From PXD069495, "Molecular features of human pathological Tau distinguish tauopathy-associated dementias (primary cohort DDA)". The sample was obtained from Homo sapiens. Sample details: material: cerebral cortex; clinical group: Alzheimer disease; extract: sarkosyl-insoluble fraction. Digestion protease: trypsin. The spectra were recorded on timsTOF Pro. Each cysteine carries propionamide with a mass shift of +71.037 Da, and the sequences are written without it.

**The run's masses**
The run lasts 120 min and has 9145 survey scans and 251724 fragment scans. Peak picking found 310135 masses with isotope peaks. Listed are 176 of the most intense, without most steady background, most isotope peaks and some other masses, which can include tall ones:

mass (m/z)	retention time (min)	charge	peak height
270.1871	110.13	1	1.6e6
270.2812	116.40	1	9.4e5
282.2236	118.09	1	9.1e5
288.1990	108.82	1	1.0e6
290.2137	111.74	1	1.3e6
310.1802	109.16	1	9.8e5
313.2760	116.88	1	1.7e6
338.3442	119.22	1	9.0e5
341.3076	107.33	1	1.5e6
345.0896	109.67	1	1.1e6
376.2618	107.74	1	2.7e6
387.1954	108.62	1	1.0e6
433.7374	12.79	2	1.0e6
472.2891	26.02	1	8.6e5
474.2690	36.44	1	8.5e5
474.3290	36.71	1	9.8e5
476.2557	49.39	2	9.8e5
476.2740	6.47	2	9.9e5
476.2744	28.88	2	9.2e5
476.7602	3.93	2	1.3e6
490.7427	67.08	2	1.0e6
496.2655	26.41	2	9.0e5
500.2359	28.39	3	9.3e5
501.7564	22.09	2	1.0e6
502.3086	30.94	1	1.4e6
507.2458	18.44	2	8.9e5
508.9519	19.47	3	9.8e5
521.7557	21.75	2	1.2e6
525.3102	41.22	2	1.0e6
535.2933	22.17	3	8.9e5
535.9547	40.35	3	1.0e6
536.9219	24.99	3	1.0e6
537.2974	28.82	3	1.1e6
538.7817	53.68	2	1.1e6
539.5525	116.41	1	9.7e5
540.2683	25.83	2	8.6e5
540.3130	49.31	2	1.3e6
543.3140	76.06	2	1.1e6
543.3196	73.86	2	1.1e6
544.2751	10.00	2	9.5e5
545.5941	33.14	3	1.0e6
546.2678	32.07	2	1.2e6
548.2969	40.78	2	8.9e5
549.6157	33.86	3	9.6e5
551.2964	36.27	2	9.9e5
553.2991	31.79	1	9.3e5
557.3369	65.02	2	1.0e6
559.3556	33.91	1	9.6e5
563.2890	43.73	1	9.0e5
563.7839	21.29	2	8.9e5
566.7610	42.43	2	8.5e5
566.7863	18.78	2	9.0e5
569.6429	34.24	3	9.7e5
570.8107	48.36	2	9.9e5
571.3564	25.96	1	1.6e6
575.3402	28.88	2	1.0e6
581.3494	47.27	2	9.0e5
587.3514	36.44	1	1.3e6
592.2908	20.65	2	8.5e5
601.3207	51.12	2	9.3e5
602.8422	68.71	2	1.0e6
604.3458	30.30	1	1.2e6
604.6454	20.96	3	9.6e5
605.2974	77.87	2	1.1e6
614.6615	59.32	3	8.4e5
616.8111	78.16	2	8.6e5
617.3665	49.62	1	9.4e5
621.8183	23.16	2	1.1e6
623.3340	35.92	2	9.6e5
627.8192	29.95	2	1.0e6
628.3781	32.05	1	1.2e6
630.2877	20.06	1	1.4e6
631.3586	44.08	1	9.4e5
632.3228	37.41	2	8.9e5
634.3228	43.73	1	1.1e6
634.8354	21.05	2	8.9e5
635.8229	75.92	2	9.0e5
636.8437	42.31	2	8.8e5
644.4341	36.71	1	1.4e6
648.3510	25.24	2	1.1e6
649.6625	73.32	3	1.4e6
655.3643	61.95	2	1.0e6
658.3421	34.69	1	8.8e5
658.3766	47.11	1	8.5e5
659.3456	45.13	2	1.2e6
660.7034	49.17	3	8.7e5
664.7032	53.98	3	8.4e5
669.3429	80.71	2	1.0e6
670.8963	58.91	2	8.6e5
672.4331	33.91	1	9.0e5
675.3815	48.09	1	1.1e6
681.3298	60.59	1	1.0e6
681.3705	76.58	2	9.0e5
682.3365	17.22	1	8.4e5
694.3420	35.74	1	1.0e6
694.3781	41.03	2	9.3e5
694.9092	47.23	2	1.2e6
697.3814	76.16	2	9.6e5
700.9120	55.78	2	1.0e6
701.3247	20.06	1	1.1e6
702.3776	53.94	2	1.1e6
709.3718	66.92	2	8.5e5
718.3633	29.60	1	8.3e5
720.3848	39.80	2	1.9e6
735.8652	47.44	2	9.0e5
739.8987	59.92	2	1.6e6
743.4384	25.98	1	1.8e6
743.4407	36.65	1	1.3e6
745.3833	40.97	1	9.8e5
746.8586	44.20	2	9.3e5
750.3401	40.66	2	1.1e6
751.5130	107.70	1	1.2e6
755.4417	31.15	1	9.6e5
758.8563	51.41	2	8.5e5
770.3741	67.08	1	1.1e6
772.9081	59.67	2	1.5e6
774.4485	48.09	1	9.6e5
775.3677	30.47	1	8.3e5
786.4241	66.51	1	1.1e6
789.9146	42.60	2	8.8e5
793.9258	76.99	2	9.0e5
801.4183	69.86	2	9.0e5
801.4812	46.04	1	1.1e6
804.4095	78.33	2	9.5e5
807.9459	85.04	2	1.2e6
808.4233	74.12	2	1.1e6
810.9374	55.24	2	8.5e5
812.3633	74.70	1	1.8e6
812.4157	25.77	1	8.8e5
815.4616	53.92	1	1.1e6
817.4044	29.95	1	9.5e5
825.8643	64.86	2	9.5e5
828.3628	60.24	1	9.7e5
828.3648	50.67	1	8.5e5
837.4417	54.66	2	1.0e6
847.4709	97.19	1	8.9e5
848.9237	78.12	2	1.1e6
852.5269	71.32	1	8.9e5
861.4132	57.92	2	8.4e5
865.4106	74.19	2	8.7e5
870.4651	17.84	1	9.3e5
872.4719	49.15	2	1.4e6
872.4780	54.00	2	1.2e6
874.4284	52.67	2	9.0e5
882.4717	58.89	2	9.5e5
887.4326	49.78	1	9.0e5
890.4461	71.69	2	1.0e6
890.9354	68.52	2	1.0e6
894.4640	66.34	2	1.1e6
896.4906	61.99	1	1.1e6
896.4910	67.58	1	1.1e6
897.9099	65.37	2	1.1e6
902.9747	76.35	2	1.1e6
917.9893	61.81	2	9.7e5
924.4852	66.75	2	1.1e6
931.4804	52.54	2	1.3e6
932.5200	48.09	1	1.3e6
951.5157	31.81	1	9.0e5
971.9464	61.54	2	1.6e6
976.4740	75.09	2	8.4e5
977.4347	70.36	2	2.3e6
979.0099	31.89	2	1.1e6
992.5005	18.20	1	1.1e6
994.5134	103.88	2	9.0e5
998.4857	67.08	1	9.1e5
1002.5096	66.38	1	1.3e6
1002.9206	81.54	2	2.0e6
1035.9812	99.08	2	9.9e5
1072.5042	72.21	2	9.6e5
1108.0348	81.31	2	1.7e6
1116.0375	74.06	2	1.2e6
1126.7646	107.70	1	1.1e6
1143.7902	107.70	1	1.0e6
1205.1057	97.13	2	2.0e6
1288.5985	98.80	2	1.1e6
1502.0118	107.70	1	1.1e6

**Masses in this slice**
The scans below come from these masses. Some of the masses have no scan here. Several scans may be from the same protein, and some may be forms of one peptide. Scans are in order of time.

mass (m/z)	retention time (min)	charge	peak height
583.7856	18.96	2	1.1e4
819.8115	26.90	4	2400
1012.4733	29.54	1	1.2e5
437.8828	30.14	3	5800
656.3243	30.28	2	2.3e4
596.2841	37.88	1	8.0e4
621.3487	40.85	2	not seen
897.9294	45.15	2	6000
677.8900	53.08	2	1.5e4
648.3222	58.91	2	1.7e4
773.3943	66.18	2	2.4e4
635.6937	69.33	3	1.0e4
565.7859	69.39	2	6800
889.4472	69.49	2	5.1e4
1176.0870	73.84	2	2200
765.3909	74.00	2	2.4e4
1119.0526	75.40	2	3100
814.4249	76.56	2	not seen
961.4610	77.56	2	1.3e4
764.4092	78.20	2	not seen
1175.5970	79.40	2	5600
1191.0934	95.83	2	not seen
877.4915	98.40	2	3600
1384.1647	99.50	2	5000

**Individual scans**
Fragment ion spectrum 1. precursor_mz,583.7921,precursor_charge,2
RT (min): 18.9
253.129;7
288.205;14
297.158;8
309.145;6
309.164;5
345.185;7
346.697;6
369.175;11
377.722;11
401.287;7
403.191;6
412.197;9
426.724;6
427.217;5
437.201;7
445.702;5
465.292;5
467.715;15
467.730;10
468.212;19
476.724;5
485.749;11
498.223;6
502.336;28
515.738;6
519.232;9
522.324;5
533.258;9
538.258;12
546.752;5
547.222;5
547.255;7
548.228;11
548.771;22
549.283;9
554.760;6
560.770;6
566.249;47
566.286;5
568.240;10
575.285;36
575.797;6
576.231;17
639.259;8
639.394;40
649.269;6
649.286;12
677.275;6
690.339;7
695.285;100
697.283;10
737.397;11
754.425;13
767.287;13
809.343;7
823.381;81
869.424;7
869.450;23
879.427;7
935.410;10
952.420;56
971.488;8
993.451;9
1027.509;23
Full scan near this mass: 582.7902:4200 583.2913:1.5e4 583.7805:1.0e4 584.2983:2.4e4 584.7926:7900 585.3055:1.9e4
Peaks accounted for: y6-H2O++ (403.191), y6++ (412.197), y3 (437.201), y7-H2O++ (467.715), y7++ (476.724), y8++ (533.258), y4-H2O (548.228), y4 (566.249), y5-H2O (677.275), y5 (695.285), y6 (823.381), y7-NH3 (935.410), y7 (952.420)
Suggested sequence: TLEKEEMMR
Estimated confidence: 0.90

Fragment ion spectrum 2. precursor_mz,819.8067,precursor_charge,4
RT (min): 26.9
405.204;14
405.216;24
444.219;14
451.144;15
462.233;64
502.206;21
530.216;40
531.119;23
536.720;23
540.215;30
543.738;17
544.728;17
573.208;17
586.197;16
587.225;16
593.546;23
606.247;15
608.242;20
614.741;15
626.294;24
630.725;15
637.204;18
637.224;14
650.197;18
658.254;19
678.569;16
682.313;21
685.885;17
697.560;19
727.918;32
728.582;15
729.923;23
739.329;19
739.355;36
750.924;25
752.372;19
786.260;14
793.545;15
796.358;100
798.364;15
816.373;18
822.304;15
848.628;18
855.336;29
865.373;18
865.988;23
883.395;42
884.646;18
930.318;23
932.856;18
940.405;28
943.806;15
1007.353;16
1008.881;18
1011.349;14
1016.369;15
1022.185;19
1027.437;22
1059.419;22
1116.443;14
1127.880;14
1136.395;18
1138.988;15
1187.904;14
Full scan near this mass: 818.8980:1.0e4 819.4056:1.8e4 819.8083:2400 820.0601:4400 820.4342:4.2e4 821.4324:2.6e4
Peaks accounted for: y5 (405.204), y6-H2O (444.219), y6 (462.233), b14++ (530.216), b7 (540.215), y8 (682.313), y9 (739.329), y10 (796.358), b12 (855.336), y11-H2O (865.373), y11 (883.395), y12 (940.405), y24-H2O++ (1007.353), y24++ (1016.369), y13 (1027.437), b14 (1059.419), b15 (1116.443)
Suggested sequence: GGSGGSHGGGSGFGGESGGSYGGGEEASGSGGGYGGGSGK and an iron(III) ion in place of three protons (+52.911 Da), position not fixed by the fragments
Estimated confidence: 0.40

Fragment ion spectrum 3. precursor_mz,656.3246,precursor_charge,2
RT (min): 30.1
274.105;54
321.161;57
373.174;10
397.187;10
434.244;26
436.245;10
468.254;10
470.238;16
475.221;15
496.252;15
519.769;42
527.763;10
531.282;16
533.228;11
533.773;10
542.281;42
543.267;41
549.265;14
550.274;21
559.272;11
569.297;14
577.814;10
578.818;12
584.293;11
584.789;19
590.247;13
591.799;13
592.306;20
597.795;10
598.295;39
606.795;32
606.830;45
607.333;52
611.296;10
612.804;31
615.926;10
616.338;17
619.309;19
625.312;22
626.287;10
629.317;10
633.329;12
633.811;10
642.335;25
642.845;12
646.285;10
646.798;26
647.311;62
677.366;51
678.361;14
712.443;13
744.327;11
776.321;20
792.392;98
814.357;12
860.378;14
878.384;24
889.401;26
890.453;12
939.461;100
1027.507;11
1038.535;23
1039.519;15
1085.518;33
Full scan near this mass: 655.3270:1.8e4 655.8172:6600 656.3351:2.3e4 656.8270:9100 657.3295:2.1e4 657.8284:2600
Peaks accounted for: b3 (274.105), y2 (321.161), b4 (373.174), y3 (434.244), y7++ (470.238), y8++ (519.769), y4 (549.265), y9++ (584.293), y10++ (612.804), precursor-H2O++ (647.311), y5 (677.366), y6 (792.392), b8-H2O (860.378), b8 (878.384), y7 (939.461), y8 (1038.535)
Suggested sequence: SGEVFDKDLCK
Estimated confidence: 0.99

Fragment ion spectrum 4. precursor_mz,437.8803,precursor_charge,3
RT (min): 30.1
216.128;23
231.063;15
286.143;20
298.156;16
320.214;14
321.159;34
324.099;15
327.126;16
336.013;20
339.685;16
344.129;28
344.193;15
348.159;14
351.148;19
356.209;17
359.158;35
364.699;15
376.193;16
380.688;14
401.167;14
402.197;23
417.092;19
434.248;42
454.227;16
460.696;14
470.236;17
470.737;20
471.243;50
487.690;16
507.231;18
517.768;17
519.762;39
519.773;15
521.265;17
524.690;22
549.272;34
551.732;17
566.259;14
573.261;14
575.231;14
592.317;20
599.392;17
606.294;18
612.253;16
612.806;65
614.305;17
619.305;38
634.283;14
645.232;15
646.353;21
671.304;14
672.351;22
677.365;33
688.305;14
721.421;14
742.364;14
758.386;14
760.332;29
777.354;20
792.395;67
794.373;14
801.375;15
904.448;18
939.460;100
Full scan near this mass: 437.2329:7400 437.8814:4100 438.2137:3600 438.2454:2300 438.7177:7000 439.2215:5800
The same neutral mass as scan 3, at another charge and at about the same time. The peaks in common include scan 3's y3, y4, y5, y6, y7, y7++, y8++ and y10++.
Peaks accounted for: int GEV (286.143), y2 (321.159), int DKD (359.158), y3 (434.248), y7++ (470.236), y7++ isotope (470.737), y8++ (519.773), y4 (549.272), y10++ (612.806), y5 (677.365), y6 (792.395), y7 (939.460)
Suggested sequence: SGEVFDKDLCK
Estimated confidence: 0.99

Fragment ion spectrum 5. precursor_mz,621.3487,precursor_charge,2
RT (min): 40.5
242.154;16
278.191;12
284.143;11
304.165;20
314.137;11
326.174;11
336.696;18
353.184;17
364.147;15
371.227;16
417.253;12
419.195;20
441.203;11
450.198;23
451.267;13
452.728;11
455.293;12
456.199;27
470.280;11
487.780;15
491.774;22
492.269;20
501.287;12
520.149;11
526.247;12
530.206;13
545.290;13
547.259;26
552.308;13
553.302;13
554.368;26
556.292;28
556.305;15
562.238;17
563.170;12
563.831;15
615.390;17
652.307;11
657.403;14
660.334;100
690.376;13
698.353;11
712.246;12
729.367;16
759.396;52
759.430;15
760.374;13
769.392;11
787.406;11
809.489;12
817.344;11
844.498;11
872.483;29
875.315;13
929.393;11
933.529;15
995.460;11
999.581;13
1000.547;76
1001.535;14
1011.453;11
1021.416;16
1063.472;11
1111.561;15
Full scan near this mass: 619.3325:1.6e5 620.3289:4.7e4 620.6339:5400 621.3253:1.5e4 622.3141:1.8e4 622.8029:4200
Peaks accounted for: b2 (242.154), y2 (304.165), b3-NH3 (353.184), y3 (419.195), y8-H2O++ (491.774), y8-NH3++ (492.269), y9-NH3++ (556.292), y5 (660.334), y6 (759.396), y7 (872.483), y8 (1000.547), y9-NH3 (1111.561)
Suggested sequence: LQQIVLQDER
Estimated confidence: 0.99

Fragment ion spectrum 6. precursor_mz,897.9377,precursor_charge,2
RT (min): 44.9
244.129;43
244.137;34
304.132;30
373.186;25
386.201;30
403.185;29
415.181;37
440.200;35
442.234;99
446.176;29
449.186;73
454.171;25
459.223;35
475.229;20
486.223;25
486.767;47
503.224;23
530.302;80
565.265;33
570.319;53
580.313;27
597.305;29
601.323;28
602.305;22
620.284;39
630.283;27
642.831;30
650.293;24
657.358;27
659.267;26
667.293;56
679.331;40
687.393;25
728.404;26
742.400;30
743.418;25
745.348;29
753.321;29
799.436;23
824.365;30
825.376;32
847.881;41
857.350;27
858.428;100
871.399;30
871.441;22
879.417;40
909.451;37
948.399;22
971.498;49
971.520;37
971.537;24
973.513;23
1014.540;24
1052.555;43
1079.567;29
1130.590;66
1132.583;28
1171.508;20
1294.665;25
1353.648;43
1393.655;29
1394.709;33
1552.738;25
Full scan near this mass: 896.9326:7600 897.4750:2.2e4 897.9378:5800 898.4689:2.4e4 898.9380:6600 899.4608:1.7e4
Peaks accounted for: y2 (244.129), int SALN (386.201), y4 (442.234), b6 (503.224), y5 (570.319), y6 (657.358), b8 (753.321), b9 (824.365), y8 (858.428), y9 (971.520), b14 (1353.648)
Suggested sequence: GAMAATYSALNSSKPTPQ
Estimated confidence: 0.75

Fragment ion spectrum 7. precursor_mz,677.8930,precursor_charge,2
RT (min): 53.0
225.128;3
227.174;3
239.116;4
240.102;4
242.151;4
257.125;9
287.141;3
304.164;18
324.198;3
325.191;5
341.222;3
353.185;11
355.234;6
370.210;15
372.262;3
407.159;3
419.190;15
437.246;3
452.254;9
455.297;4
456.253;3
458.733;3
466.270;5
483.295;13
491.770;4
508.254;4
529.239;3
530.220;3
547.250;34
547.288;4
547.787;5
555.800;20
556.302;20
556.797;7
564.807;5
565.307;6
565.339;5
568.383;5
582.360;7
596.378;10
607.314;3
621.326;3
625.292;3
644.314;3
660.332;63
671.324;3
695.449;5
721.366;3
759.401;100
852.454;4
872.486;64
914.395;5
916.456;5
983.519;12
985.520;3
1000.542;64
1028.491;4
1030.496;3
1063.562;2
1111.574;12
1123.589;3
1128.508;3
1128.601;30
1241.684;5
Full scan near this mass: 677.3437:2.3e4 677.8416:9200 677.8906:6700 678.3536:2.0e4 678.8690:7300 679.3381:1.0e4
Compared with scan 5, this peptide measures about 113.09 Da heavier. Shared peaks include scan 5's y2, y3, y5, y6, y7 and y8. Shifted by that mass: scan 5's b2 to 355.234 (b3 here).
Peaks accounted for: b2 (227.174), int LQ (242.151), int QQ (257.125), y2 (304.164), int QIV (341.222), b3 (355.234), int LQQ (370.210), y3 (419.190), a4 (455.297), b4-NH3 (466.270), b4 (483.295), y8-H2O++ (491.770), y4-H2O (529.239), y4-NH3 (530.220), y4 (547.250), y9-H2O++ (555.800), y9-H2O++ isotope (556.302), y9++ (564.807), y9++ isotope (565.307), a5 (568.383), b5 (596.378), y5 (660.332), b6 (695.449), y6 (759.401), y7 (872.486), y8-NH3 (983.519), y8 (1000.542), y9-NH3 (1111.574), y9 (1128.601), y10 (1241.684)
Suggested sequence: ILQQIVLQDER
Estimated confidence: 0.99

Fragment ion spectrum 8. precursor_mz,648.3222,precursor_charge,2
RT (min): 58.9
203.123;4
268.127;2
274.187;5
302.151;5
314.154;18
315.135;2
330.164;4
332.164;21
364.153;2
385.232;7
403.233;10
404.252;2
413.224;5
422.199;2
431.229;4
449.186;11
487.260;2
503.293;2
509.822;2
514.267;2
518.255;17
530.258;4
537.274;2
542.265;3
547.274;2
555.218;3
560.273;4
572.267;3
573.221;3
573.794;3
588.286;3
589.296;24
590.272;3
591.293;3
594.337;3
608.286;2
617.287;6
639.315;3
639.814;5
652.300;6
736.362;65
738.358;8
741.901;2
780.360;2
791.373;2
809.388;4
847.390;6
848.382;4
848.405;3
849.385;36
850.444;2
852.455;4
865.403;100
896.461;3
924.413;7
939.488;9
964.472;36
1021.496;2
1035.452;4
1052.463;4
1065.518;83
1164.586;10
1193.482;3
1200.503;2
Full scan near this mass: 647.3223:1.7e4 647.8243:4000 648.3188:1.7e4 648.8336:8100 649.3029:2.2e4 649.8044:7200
Peaks accounted for: a2 (203.123), y2 (274.187), b3-H2O (314.154), int TVE (330.164), b3 (332.164), y3 (403.233), b4-H2O (413.224), b4 (431.229), y4 (518.255), b5-H2O (542.265), b5 (560.273), y5-NH3 (572.267), y10-H2O++ (573.794), y5 (589.296), precursor-H2O++ (639.315), y6 (736.362), y7-H2O (847.390), y7-NH3 (848.382), y7 (865.403), y8 (964.472), y9 (1065.518), y10 (1164.586)
Suggested sequence: MVTVEFADEVR
Estimated confidence: 0.99

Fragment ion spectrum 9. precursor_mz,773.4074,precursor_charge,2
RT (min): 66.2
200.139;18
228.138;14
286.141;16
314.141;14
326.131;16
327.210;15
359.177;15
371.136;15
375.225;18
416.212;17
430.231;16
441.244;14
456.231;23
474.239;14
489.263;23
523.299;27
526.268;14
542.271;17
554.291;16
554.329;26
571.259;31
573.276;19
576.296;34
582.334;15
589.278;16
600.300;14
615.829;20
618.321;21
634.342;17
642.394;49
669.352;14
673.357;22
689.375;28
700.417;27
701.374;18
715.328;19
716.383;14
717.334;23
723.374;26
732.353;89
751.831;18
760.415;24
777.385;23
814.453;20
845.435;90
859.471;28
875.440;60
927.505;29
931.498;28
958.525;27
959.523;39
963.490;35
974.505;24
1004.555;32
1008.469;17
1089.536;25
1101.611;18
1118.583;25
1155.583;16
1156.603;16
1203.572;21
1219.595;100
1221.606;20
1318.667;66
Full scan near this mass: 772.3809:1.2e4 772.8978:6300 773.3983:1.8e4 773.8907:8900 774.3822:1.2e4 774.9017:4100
Peaks accounted for: a2 (200.139), b2 (228.138), y3 (375.225), b4 (441.244), int IVNM(ox) (474.239), y4 (489.263), b5-NH3 (571.259), y5-H2O (600.300), y5 (618.321), b6 (701.374), y6-NH3 (715.328), y12++ (716.383), y6 (732.353), b7 (814.453), y7 (845.435), y8 (958.525), y10 (1219.595), y11 (1318.667)
Suggested sequence: NIVNM(ox)LINENEVK
Estimated confidence: 0.99

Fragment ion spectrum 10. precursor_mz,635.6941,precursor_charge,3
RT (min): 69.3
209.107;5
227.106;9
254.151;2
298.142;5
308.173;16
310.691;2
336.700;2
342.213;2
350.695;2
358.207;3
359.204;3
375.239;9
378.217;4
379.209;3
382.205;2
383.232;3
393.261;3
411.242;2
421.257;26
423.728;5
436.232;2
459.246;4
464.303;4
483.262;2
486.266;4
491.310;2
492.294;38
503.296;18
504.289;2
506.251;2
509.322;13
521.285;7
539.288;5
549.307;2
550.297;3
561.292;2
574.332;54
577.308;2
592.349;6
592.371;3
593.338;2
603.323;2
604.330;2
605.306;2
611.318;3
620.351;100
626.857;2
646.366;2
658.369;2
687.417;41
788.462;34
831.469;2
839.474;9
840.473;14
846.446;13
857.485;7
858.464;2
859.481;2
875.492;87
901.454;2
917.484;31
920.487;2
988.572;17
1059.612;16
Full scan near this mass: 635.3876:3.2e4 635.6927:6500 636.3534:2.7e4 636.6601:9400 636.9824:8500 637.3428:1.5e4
Peaks accounted for: b2 (209.107), int PEA (298.142), b3 (308.173), b7-NH3++ (350.695), y3-NH3 (358.207), b7++ (359.204), y3 (375.239), a4 (393.261), b4 (421.257), b8++ (423.728), b9++ (459.246), y4-NH3 (486.266), b5 (492.294), y4 (503.296), b11-H2O++ (550.297), y5 (574.332), b6-NH3 (603.323), b6 (620.351), y6 (687.417), y7 (788.462), y16-NH3++ (840.473), b8 (846.446), y8-H2O (857.485), y8-NH3 (858.464), y8 (875.492), b9 (917.484), y9 (988.572), y10 (1059.612)
Suggested sequence: AHVLAQPEAISTIAQSLR
Estimated confidence: 0.99

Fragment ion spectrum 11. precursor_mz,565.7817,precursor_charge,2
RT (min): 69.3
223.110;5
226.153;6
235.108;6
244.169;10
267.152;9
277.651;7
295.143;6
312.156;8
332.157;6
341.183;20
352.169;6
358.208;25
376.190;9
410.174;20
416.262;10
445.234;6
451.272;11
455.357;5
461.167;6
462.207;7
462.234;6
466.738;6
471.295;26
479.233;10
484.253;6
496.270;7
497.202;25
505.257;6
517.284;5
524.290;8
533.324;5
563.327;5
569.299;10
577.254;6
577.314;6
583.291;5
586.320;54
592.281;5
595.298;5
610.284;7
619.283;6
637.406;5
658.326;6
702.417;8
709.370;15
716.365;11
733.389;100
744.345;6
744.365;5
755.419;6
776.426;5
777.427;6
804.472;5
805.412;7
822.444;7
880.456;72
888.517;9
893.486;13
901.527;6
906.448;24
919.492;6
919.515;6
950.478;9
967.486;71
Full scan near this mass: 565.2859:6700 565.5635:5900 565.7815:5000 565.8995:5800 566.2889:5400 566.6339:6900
Peaks accounted for: a2 (223.110), y2-H2O (226.153), int SF (235.108), y2 (244.169), int FF-CO (267.152), int FF (295.143), y3-NH3 (341.183), y3 (358.208), int FDL (376.190), int FFD (410.174), y4 (471.295), y8++ (484.253), int SFFD (497.202), y5-NH3 (569.299), y5 (586.320), y6-NH3 (716.365), y6 (733.389), y7 (880.456), y8-NH3 (950.478), y8 (967.486)
Suggested sequence: YSFFDLNPK
Estimated confidence: 0.99

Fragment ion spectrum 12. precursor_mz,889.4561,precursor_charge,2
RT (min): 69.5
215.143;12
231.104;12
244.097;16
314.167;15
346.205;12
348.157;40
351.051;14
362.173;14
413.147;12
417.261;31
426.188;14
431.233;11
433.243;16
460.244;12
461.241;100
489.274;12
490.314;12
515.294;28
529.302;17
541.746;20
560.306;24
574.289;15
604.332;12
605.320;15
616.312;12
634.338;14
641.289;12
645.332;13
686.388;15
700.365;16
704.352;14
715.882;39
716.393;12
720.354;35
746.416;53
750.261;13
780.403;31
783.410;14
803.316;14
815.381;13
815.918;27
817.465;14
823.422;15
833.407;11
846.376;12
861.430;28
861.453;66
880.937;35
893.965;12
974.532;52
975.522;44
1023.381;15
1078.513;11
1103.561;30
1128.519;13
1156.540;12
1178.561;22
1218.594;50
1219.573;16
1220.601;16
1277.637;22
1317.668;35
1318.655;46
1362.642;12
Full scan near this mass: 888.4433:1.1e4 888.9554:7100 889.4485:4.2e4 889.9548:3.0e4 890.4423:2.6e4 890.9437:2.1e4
Peaks accounted for: b3 (348.157), y3 (417.261), y7++ (431.233), a4 (433.243), b4 (461.241), b5 (560.306), y5-NH3 (616.312), y12++ (715.882), y6 (746.416), y13++ (780.403), y14++ (815.918), y7 (861.453), precursor-NH3++ (880.937), y8 (974.532), y9 (1103.561), y10 (1218.594), y11 (1317.668)
Suggested sequence: FAELVDELDLTDKNR
Estimated confidence: 0.99

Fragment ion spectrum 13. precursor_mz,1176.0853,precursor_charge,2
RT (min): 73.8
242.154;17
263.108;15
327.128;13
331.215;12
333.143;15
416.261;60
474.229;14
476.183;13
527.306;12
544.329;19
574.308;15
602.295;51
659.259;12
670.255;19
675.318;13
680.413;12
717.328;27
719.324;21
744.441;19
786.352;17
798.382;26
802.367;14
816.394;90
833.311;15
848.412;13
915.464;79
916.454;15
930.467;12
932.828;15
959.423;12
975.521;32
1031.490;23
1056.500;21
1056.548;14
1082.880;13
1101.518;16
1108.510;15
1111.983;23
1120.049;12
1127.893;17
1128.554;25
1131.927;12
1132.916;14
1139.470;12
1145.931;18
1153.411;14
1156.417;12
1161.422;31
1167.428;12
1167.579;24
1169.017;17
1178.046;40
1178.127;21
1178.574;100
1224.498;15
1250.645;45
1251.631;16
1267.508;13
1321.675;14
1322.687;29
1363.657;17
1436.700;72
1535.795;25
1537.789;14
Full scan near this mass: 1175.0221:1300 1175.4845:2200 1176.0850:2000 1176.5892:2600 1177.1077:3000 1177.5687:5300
Peaks accounted for: b2 (242.154), y4 (416.261), int TQMD (476.183), y5 (544.329), b5 (602.295), b6 (717.328), y7 (744.441), b7-H2O (798.382), b7 (816.394), b8 (915.464), y10 (975.521), b10 (1101.518), precursor-NH3++ (1167.579), y12 (1250.645), y13 (1321.675), y14 (1436.700), y15 (1535.795)
Suggested sequence: IQTQMDVVN(deam)AFQSGSSIQGALR
Estimated confidence: 0.85
Could also be: IQTQMDVVNAFQ(deam)SGSSIQGALR, probability 0.10

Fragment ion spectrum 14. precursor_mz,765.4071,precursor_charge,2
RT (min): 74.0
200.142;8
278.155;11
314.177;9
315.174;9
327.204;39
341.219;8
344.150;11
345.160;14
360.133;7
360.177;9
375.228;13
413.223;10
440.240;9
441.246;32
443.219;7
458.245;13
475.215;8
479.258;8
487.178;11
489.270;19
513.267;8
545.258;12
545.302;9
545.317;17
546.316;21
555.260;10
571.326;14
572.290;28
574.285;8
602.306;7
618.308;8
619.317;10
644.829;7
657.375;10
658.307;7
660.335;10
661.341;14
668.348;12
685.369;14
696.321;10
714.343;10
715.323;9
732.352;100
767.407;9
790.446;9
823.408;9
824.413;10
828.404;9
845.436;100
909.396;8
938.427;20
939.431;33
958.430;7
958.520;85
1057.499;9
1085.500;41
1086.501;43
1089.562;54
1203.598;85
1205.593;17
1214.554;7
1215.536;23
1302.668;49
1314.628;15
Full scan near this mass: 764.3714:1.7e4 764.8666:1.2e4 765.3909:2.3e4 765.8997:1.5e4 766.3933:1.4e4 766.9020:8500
Relative to scan 9, the neutral mass is about 16.00 Da lighter. Recurring here: that scan's b4, y3, y4, y5, y6, y7 and y8. Moved by the same mass: that scan's b6 to 685.369, y10 to 1203.598, y11 to 1302.668.
Peaks accounted for: a2 (200.142), b3 (327.204), int LIN (341.219), int VNM (345.160), y3 (375.228), b4 (441.246), int IVNM (458.245), int NENE (487.178), y4 (489.270), b5-NH3 (555.260), b5 (572.290), y10++ (602.306), y5 (618.308), a6 (657.375), b6-NH3 (668.348), b6 (685.369), y6-H2O (714.343), y6-NH3 (715.323), y6 (732.352), y7-NH3 (828.404), y7 (845.436), y8 (958.520), y9 (1089.562), y10 (1203.598), y11 (1302.668)
Suggested sequence: NIVNMLINENEVK
Estimated confidence: 0.99
Probably co-isolated: VDVEFDYDGPLMK, 2+, precursor 764.36. Ions: y2 (278.155), y6 (660.335), y7 (823.408), y8 (938.427), y9 (1085.500)

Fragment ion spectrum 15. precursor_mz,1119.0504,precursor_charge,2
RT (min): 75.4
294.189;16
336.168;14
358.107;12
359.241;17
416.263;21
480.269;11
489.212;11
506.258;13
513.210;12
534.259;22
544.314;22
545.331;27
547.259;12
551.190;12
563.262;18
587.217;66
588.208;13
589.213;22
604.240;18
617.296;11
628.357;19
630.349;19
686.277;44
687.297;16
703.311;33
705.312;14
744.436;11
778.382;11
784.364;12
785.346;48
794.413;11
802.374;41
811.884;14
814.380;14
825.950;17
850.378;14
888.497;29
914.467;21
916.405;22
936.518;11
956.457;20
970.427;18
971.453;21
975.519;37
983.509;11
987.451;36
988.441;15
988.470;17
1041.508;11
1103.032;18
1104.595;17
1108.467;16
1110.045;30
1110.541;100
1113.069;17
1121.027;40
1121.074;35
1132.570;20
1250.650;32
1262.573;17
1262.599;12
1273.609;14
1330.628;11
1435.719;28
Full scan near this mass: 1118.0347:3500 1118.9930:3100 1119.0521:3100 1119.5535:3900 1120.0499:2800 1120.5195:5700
Relative to scan 13, this peptide measures about 114.07 Da lighter. Recurring here: scan 13's y4, y7, y10 and y12. Moved by the same mass: that scan's b10 to 987.451 (b9 here).
Peaks accounted for: y3 (359.241), y4 (416.263), b4 (489.212), y5 (544.314), b5-NH3 (587.217), b5 (604.240), b6-NH3 (686.277), b6 (703.311), y7 (744.436), b7-H2O (784.364), b7-NH3 (785.346), b7 (802.374), y9 (888.497), b8 (916.405), b9-NH3 (970.427), y10 (975.519), b9 (987.451), precursor-H2O++ (1110.045), precursor-NH3++ (1110.541), y12 (1250.650), b11 (1262.573), y14 (1435.719)
Suggested sequence: QTQMDVVNAFQSGSSIQGALR
Estimated confidence: 0.99

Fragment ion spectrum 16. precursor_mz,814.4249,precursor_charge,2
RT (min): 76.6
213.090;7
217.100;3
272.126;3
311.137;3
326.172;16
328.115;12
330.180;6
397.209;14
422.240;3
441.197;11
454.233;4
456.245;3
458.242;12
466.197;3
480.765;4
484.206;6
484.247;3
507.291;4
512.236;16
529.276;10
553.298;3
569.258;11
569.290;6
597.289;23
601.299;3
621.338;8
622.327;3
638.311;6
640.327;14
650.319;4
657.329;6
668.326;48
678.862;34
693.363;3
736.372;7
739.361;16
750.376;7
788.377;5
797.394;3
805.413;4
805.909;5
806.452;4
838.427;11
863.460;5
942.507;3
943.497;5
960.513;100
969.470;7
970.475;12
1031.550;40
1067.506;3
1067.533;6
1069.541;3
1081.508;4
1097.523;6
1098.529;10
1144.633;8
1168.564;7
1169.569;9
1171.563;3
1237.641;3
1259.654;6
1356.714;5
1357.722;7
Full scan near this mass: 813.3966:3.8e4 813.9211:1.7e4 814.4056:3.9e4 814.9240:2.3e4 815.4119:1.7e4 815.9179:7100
Peaks accounted for: b3 (272.126), int PDL (326.172), int DPD (328.115), int PDLA (397.209), int DPDL (441.197), b5-H2O (466.197), y8++ (480.765), b5 (484.206), y4 (507.291), a6 (569.290), b6 (597.289), int PLENF (601.299), y5 (621.338), a7 (640.327), b7-H2O (650.319), b7 (668.326), y12++ (678.862), y13++ (736.372), y6 (750.376), precursor-H2O++ (805.413), precursor-NH3++ (805.909), y7 (863.460), y8-H2O (942.507), y8-NH3 (943.497), y8 (960.513), y9 (1031.550), y10 (1144.633), y11 (1259.654), y12 (1356.714), y12 isotope (1357.722)
Suggested sequence: GVDPDLAPLENFNVK
Estimated confidence: 0.99

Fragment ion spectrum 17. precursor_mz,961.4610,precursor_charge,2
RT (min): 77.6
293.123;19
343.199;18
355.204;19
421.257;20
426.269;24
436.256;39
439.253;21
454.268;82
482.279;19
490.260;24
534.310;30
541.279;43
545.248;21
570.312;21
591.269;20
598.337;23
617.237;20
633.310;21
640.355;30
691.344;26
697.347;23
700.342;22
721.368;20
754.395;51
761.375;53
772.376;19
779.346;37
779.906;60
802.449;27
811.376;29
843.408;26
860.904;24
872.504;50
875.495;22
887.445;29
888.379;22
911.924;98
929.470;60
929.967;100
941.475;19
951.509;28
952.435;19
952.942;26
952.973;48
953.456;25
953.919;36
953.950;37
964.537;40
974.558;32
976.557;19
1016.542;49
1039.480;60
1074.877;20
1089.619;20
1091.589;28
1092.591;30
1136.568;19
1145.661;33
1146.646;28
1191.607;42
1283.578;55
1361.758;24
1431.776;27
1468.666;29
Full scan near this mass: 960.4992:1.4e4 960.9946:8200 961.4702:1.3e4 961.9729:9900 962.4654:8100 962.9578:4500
Peaks accounted for: b4 (355.204), y3 (421.257), b5-H2O (436.256), b5 (454.268), int PGTVW (541.279), b6 (640.355), b7 (754.395), y6 (811.376), y15++ (911.924), precursor-CH4SO++ (929.470), precursor-CH4SO++ isotope (929.967), precursor-H2O++ (952.435), precursor-NH3++ (952.942), y8 (1039.480), y11 (1468.666)
Suggested sequence: VPGTVWNEIDDM(ox)QVFR
Estimated confidence: 0.99

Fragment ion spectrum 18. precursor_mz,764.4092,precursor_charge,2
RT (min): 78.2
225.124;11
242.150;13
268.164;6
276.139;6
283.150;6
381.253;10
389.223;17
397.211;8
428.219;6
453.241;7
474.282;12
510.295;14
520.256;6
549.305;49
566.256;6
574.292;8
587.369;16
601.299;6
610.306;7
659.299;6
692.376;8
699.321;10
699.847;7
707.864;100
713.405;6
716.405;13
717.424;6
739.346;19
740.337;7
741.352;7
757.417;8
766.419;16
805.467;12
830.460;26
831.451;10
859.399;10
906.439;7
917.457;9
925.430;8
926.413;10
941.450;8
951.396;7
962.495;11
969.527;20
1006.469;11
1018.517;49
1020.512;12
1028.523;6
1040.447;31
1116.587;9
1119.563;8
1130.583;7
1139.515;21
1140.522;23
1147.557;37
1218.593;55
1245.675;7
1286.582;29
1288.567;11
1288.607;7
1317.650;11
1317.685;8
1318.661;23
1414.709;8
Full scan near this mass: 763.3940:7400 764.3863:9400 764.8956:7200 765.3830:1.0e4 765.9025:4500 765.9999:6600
Peaks accounted for: int PVA (268.164), b4 (381.253), int PVAE (397.211), y3 (474.282), b5 (510.295), b6-H2O (549.305), y9++ (574.292), y4 (587.369), y10-NH3++ (601.299), y12++ (707.864), y5 (716.405), y6 (830.460), b9 (941.450), y8 (1018.517), y9 (1147.557), y10 (1218.593), y11 (1317.650), y12 (1414.709)
Suggested sequence: IPVAEGMNEIWLR
Estimated confidence: 0.99

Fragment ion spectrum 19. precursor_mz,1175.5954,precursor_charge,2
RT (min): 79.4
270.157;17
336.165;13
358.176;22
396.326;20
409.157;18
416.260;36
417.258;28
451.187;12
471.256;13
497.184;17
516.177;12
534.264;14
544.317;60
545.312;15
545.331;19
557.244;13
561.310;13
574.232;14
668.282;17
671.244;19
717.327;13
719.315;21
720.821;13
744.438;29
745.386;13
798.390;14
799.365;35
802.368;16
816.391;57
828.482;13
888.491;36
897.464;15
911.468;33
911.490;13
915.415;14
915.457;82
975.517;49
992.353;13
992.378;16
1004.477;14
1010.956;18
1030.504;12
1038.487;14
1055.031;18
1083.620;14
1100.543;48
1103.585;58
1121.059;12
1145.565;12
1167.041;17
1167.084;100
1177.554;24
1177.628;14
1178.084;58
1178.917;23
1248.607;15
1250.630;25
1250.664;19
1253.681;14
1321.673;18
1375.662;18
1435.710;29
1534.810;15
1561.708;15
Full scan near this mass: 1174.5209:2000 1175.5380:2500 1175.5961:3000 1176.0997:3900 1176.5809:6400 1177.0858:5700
Against scan 13, this peptide measures about 0.98 Da lighter. Shared peaks include scan 13's b7, b8, y4, y5, y7, y10, y12 and y13. Shifted by that mass: that scan's b10 to 1100.543, y14 to 1435.710, y15 to 1534.810.
Peaks accounted for: y4 (416.260), b4 (471.256), y5 (544.317), b6 (717.327), y7 (744.438), b7-H2O (798.390), b7-NH3 (799.365), b7 (816.391), y9 (888.491), b8-H2O (897.464), b8 (915.457), y10 (975.517), y20++ (1055.031), b10 (1100.543), y11 (1103.585), precursor-NH3++ (1167.084), y12 (1250.664), y13 (1321.673), b12 (1375.662), y14 (1435.710), y15 (1534.810)
Suggested sequence: IQTQMDVVNAFQSGSSIQGALR
Estimated confidence: 0.99

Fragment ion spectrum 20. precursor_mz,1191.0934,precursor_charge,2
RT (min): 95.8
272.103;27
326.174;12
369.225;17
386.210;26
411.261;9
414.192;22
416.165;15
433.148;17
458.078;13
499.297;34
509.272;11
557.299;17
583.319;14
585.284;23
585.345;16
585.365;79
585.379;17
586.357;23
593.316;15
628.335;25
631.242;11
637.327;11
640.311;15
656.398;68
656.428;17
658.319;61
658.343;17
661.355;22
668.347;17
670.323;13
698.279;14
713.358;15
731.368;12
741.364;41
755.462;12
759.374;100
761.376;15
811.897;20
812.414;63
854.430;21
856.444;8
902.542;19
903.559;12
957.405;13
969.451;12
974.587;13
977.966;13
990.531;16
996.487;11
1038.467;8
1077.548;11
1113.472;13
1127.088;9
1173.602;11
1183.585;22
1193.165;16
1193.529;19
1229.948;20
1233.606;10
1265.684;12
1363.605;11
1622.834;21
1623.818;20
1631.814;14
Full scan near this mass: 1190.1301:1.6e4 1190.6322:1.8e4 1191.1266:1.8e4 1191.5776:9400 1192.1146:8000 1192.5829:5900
Peaks accounted for: int PEV (326.174), b4 (414.192), b5-H2O (509.272), y5 (585.365), b6-H2O (640.311), y6 (656.398), b6 (658.319), b7-H2O (741.364), y7 (755.462), b7 (759.374), y8 (902.542), b10 (1193.529), y14 (1622.834)
Suggested sequence: ENGLLMTPCYTANFVAPEVLK
Estimated confidence: 0.90

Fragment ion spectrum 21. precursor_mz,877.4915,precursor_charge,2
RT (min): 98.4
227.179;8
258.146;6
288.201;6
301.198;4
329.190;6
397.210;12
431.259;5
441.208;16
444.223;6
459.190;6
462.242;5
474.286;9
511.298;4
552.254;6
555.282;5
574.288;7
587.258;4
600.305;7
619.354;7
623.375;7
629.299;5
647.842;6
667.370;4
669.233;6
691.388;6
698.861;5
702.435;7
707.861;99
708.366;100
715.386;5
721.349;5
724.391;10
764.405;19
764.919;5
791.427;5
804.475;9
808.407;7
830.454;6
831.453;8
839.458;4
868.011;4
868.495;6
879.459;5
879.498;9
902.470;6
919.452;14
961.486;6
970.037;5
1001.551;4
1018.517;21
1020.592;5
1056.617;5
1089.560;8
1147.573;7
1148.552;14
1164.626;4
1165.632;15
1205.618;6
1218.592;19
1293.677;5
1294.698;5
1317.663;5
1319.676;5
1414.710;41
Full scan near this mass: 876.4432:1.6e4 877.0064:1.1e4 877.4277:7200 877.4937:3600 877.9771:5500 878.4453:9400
Compared with scan 18, this peptide measures about 226.16 Da heavier. Recurring here: scan 18's y6, y8, y9, y9++, y10, y11, y12 and y12++.
Peaks accounted for: b2 (227.179), y2 (288.201), int PVAE (397.210), y3 (474.286), y9++ (574.288), y12-H2O++ (698.861), y12++ (707.861), y12++ isotope (708.366), y13++ (764.405), y6 (830.454), precursor-H2O++ (868.495), y7 (961.486), y8 (1018.517), y9 (1147.573), y10 (1218.592), y11 (1317.663), y12 (1414.710)
Suggested sequence: LLIPVAEGMNEIWLR
Estimated confidence: 0.99

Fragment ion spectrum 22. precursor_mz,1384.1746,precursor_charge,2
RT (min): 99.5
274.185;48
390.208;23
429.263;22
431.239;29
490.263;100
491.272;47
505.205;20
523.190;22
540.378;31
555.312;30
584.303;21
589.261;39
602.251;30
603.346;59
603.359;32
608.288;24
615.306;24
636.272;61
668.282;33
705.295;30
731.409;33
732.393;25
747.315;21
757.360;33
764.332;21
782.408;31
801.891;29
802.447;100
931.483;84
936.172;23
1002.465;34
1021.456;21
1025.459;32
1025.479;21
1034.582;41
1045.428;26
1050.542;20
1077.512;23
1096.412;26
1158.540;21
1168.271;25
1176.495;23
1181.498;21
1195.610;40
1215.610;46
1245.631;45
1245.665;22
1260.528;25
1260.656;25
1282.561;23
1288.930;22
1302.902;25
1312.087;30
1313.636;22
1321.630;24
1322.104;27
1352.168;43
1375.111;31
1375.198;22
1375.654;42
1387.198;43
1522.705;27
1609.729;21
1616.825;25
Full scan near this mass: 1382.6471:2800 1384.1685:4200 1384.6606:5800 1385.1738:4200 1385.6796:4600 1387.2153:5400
Peaks accounted for: y2 (274.185), y4 (490.263), b4 (523.190), y5 (603.346), a5 (608.288), b5 (636.272), y6 (731.409), b6-NH3 (747.315), b6 (764.332), y7 (802.447), y8 (931.483), y21++ (1215.610), y11 (1245.631), precursor-CH4SO++ (1352.168), precursor-NH3++ (1375.654), b12 (1522.705), b13 (1609.729)
Suggested sequence: YCGQLQM(ox)IQEQISNLEAQITDVR
Estimated confidence: 0.99

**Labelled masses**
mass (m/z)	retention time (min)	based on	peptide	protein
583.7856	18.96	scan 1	TLEKEEMMR	DAAM2
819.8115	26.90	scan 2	GGSGGSHGGGSGFGGESGGSYGGGEEASGSGGGYGGGSGK with an iron(III) ion in place of three protons (+52.911 Da); the site is not settled (only a guess)	KRT9 (or a close relative), a contaminant, if the peptide is right
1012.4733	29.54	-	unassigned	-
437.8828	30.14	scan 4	SGEVFDKDLCK	DAAM2
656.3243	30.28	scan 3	SGEVFDKDLCK	DAAM2
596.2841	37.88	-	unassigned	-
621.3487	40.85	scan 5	LQQIVLQDER	DAAM2
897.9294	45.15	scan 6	GAMAATYSALNSSKPTPQ (uncertain)	RPS6KA1, if the peptide is right
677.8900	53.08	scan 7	ILQQIVLQDER	DAAM2
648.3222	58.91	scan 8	MVTVEFADEVR	FERMT2
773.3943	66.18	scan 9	NIVNM(ox)LINENEVK	DAAM2
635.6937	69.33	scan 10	AHVLAQPEAISTIAQSLR	DAAM2
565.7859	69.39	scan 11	YSFFDLNPK	FERMT2 (or a close relative)
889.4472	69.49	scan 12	FAELVDELDLTDKNR	DAAM2
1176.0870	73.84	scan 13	IQTQMDVVN(deam)AFQSGSSIQGALR (site uncertain)	ATP2B1 (or a close relative)
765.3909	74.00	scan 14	NIVNMLINENEVK	DAAM2
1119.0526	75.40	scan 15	QTQMDVVNAFQSGSSIQGALR	ATP2B1 (or a close relative)
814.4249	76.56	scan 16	GVDPDLAPLENFNVK	DAAM2
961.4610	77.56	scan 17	VPGTVWNEIDDM(ox)QVFR	DAAM2
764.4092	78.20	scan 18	IPVAEGMNEIWLR	FERMT2
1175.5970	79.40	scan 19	IQTQMDVVNAFQSGSSIQGALR	ATP2B1 (or a close relative)
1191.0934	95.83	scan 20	ENGLLMTPCYTANFVAPEVLK	RPS6KA1 (or a close relative)
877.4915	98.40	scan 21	LLIPVAEGMNEIWLR	FERMT2
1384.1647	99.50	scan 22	YCGQLQM(ox)IQEQISNLEAQITDVR	KRT9 (or a close relative), a contaminant

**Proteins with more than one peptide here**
- Scans 1, 3, 4, 5, 7, 9, 10, 12, 14, 16 and 17: 9 peptides of Disheveled-associated activator of morphogenesis 2 (DAAM2, Q86T65). These scans cover residues 52-66, 192-209, 404-442, 473-481, 618-633 and 1032-1042 of its 1068 residues.
- Scans 8, 11, 18 and 21: 4 peptides of Fermitin family homolog 2 (FERMT2, Q96AC1). These scans cover residues 277-285, 443-457 and 623-633 of its 680 residues. 1 of the peptides could also come from a close relative.
- Scans 13, 15 and 19: 2 peptides of Isoform D of Plasma membrane calcium-transporting ATPase 1 (ATP2B1, P20020-1). These scans cover residues 1114-1135 of its 1258 residues. Each could also come from a close relative.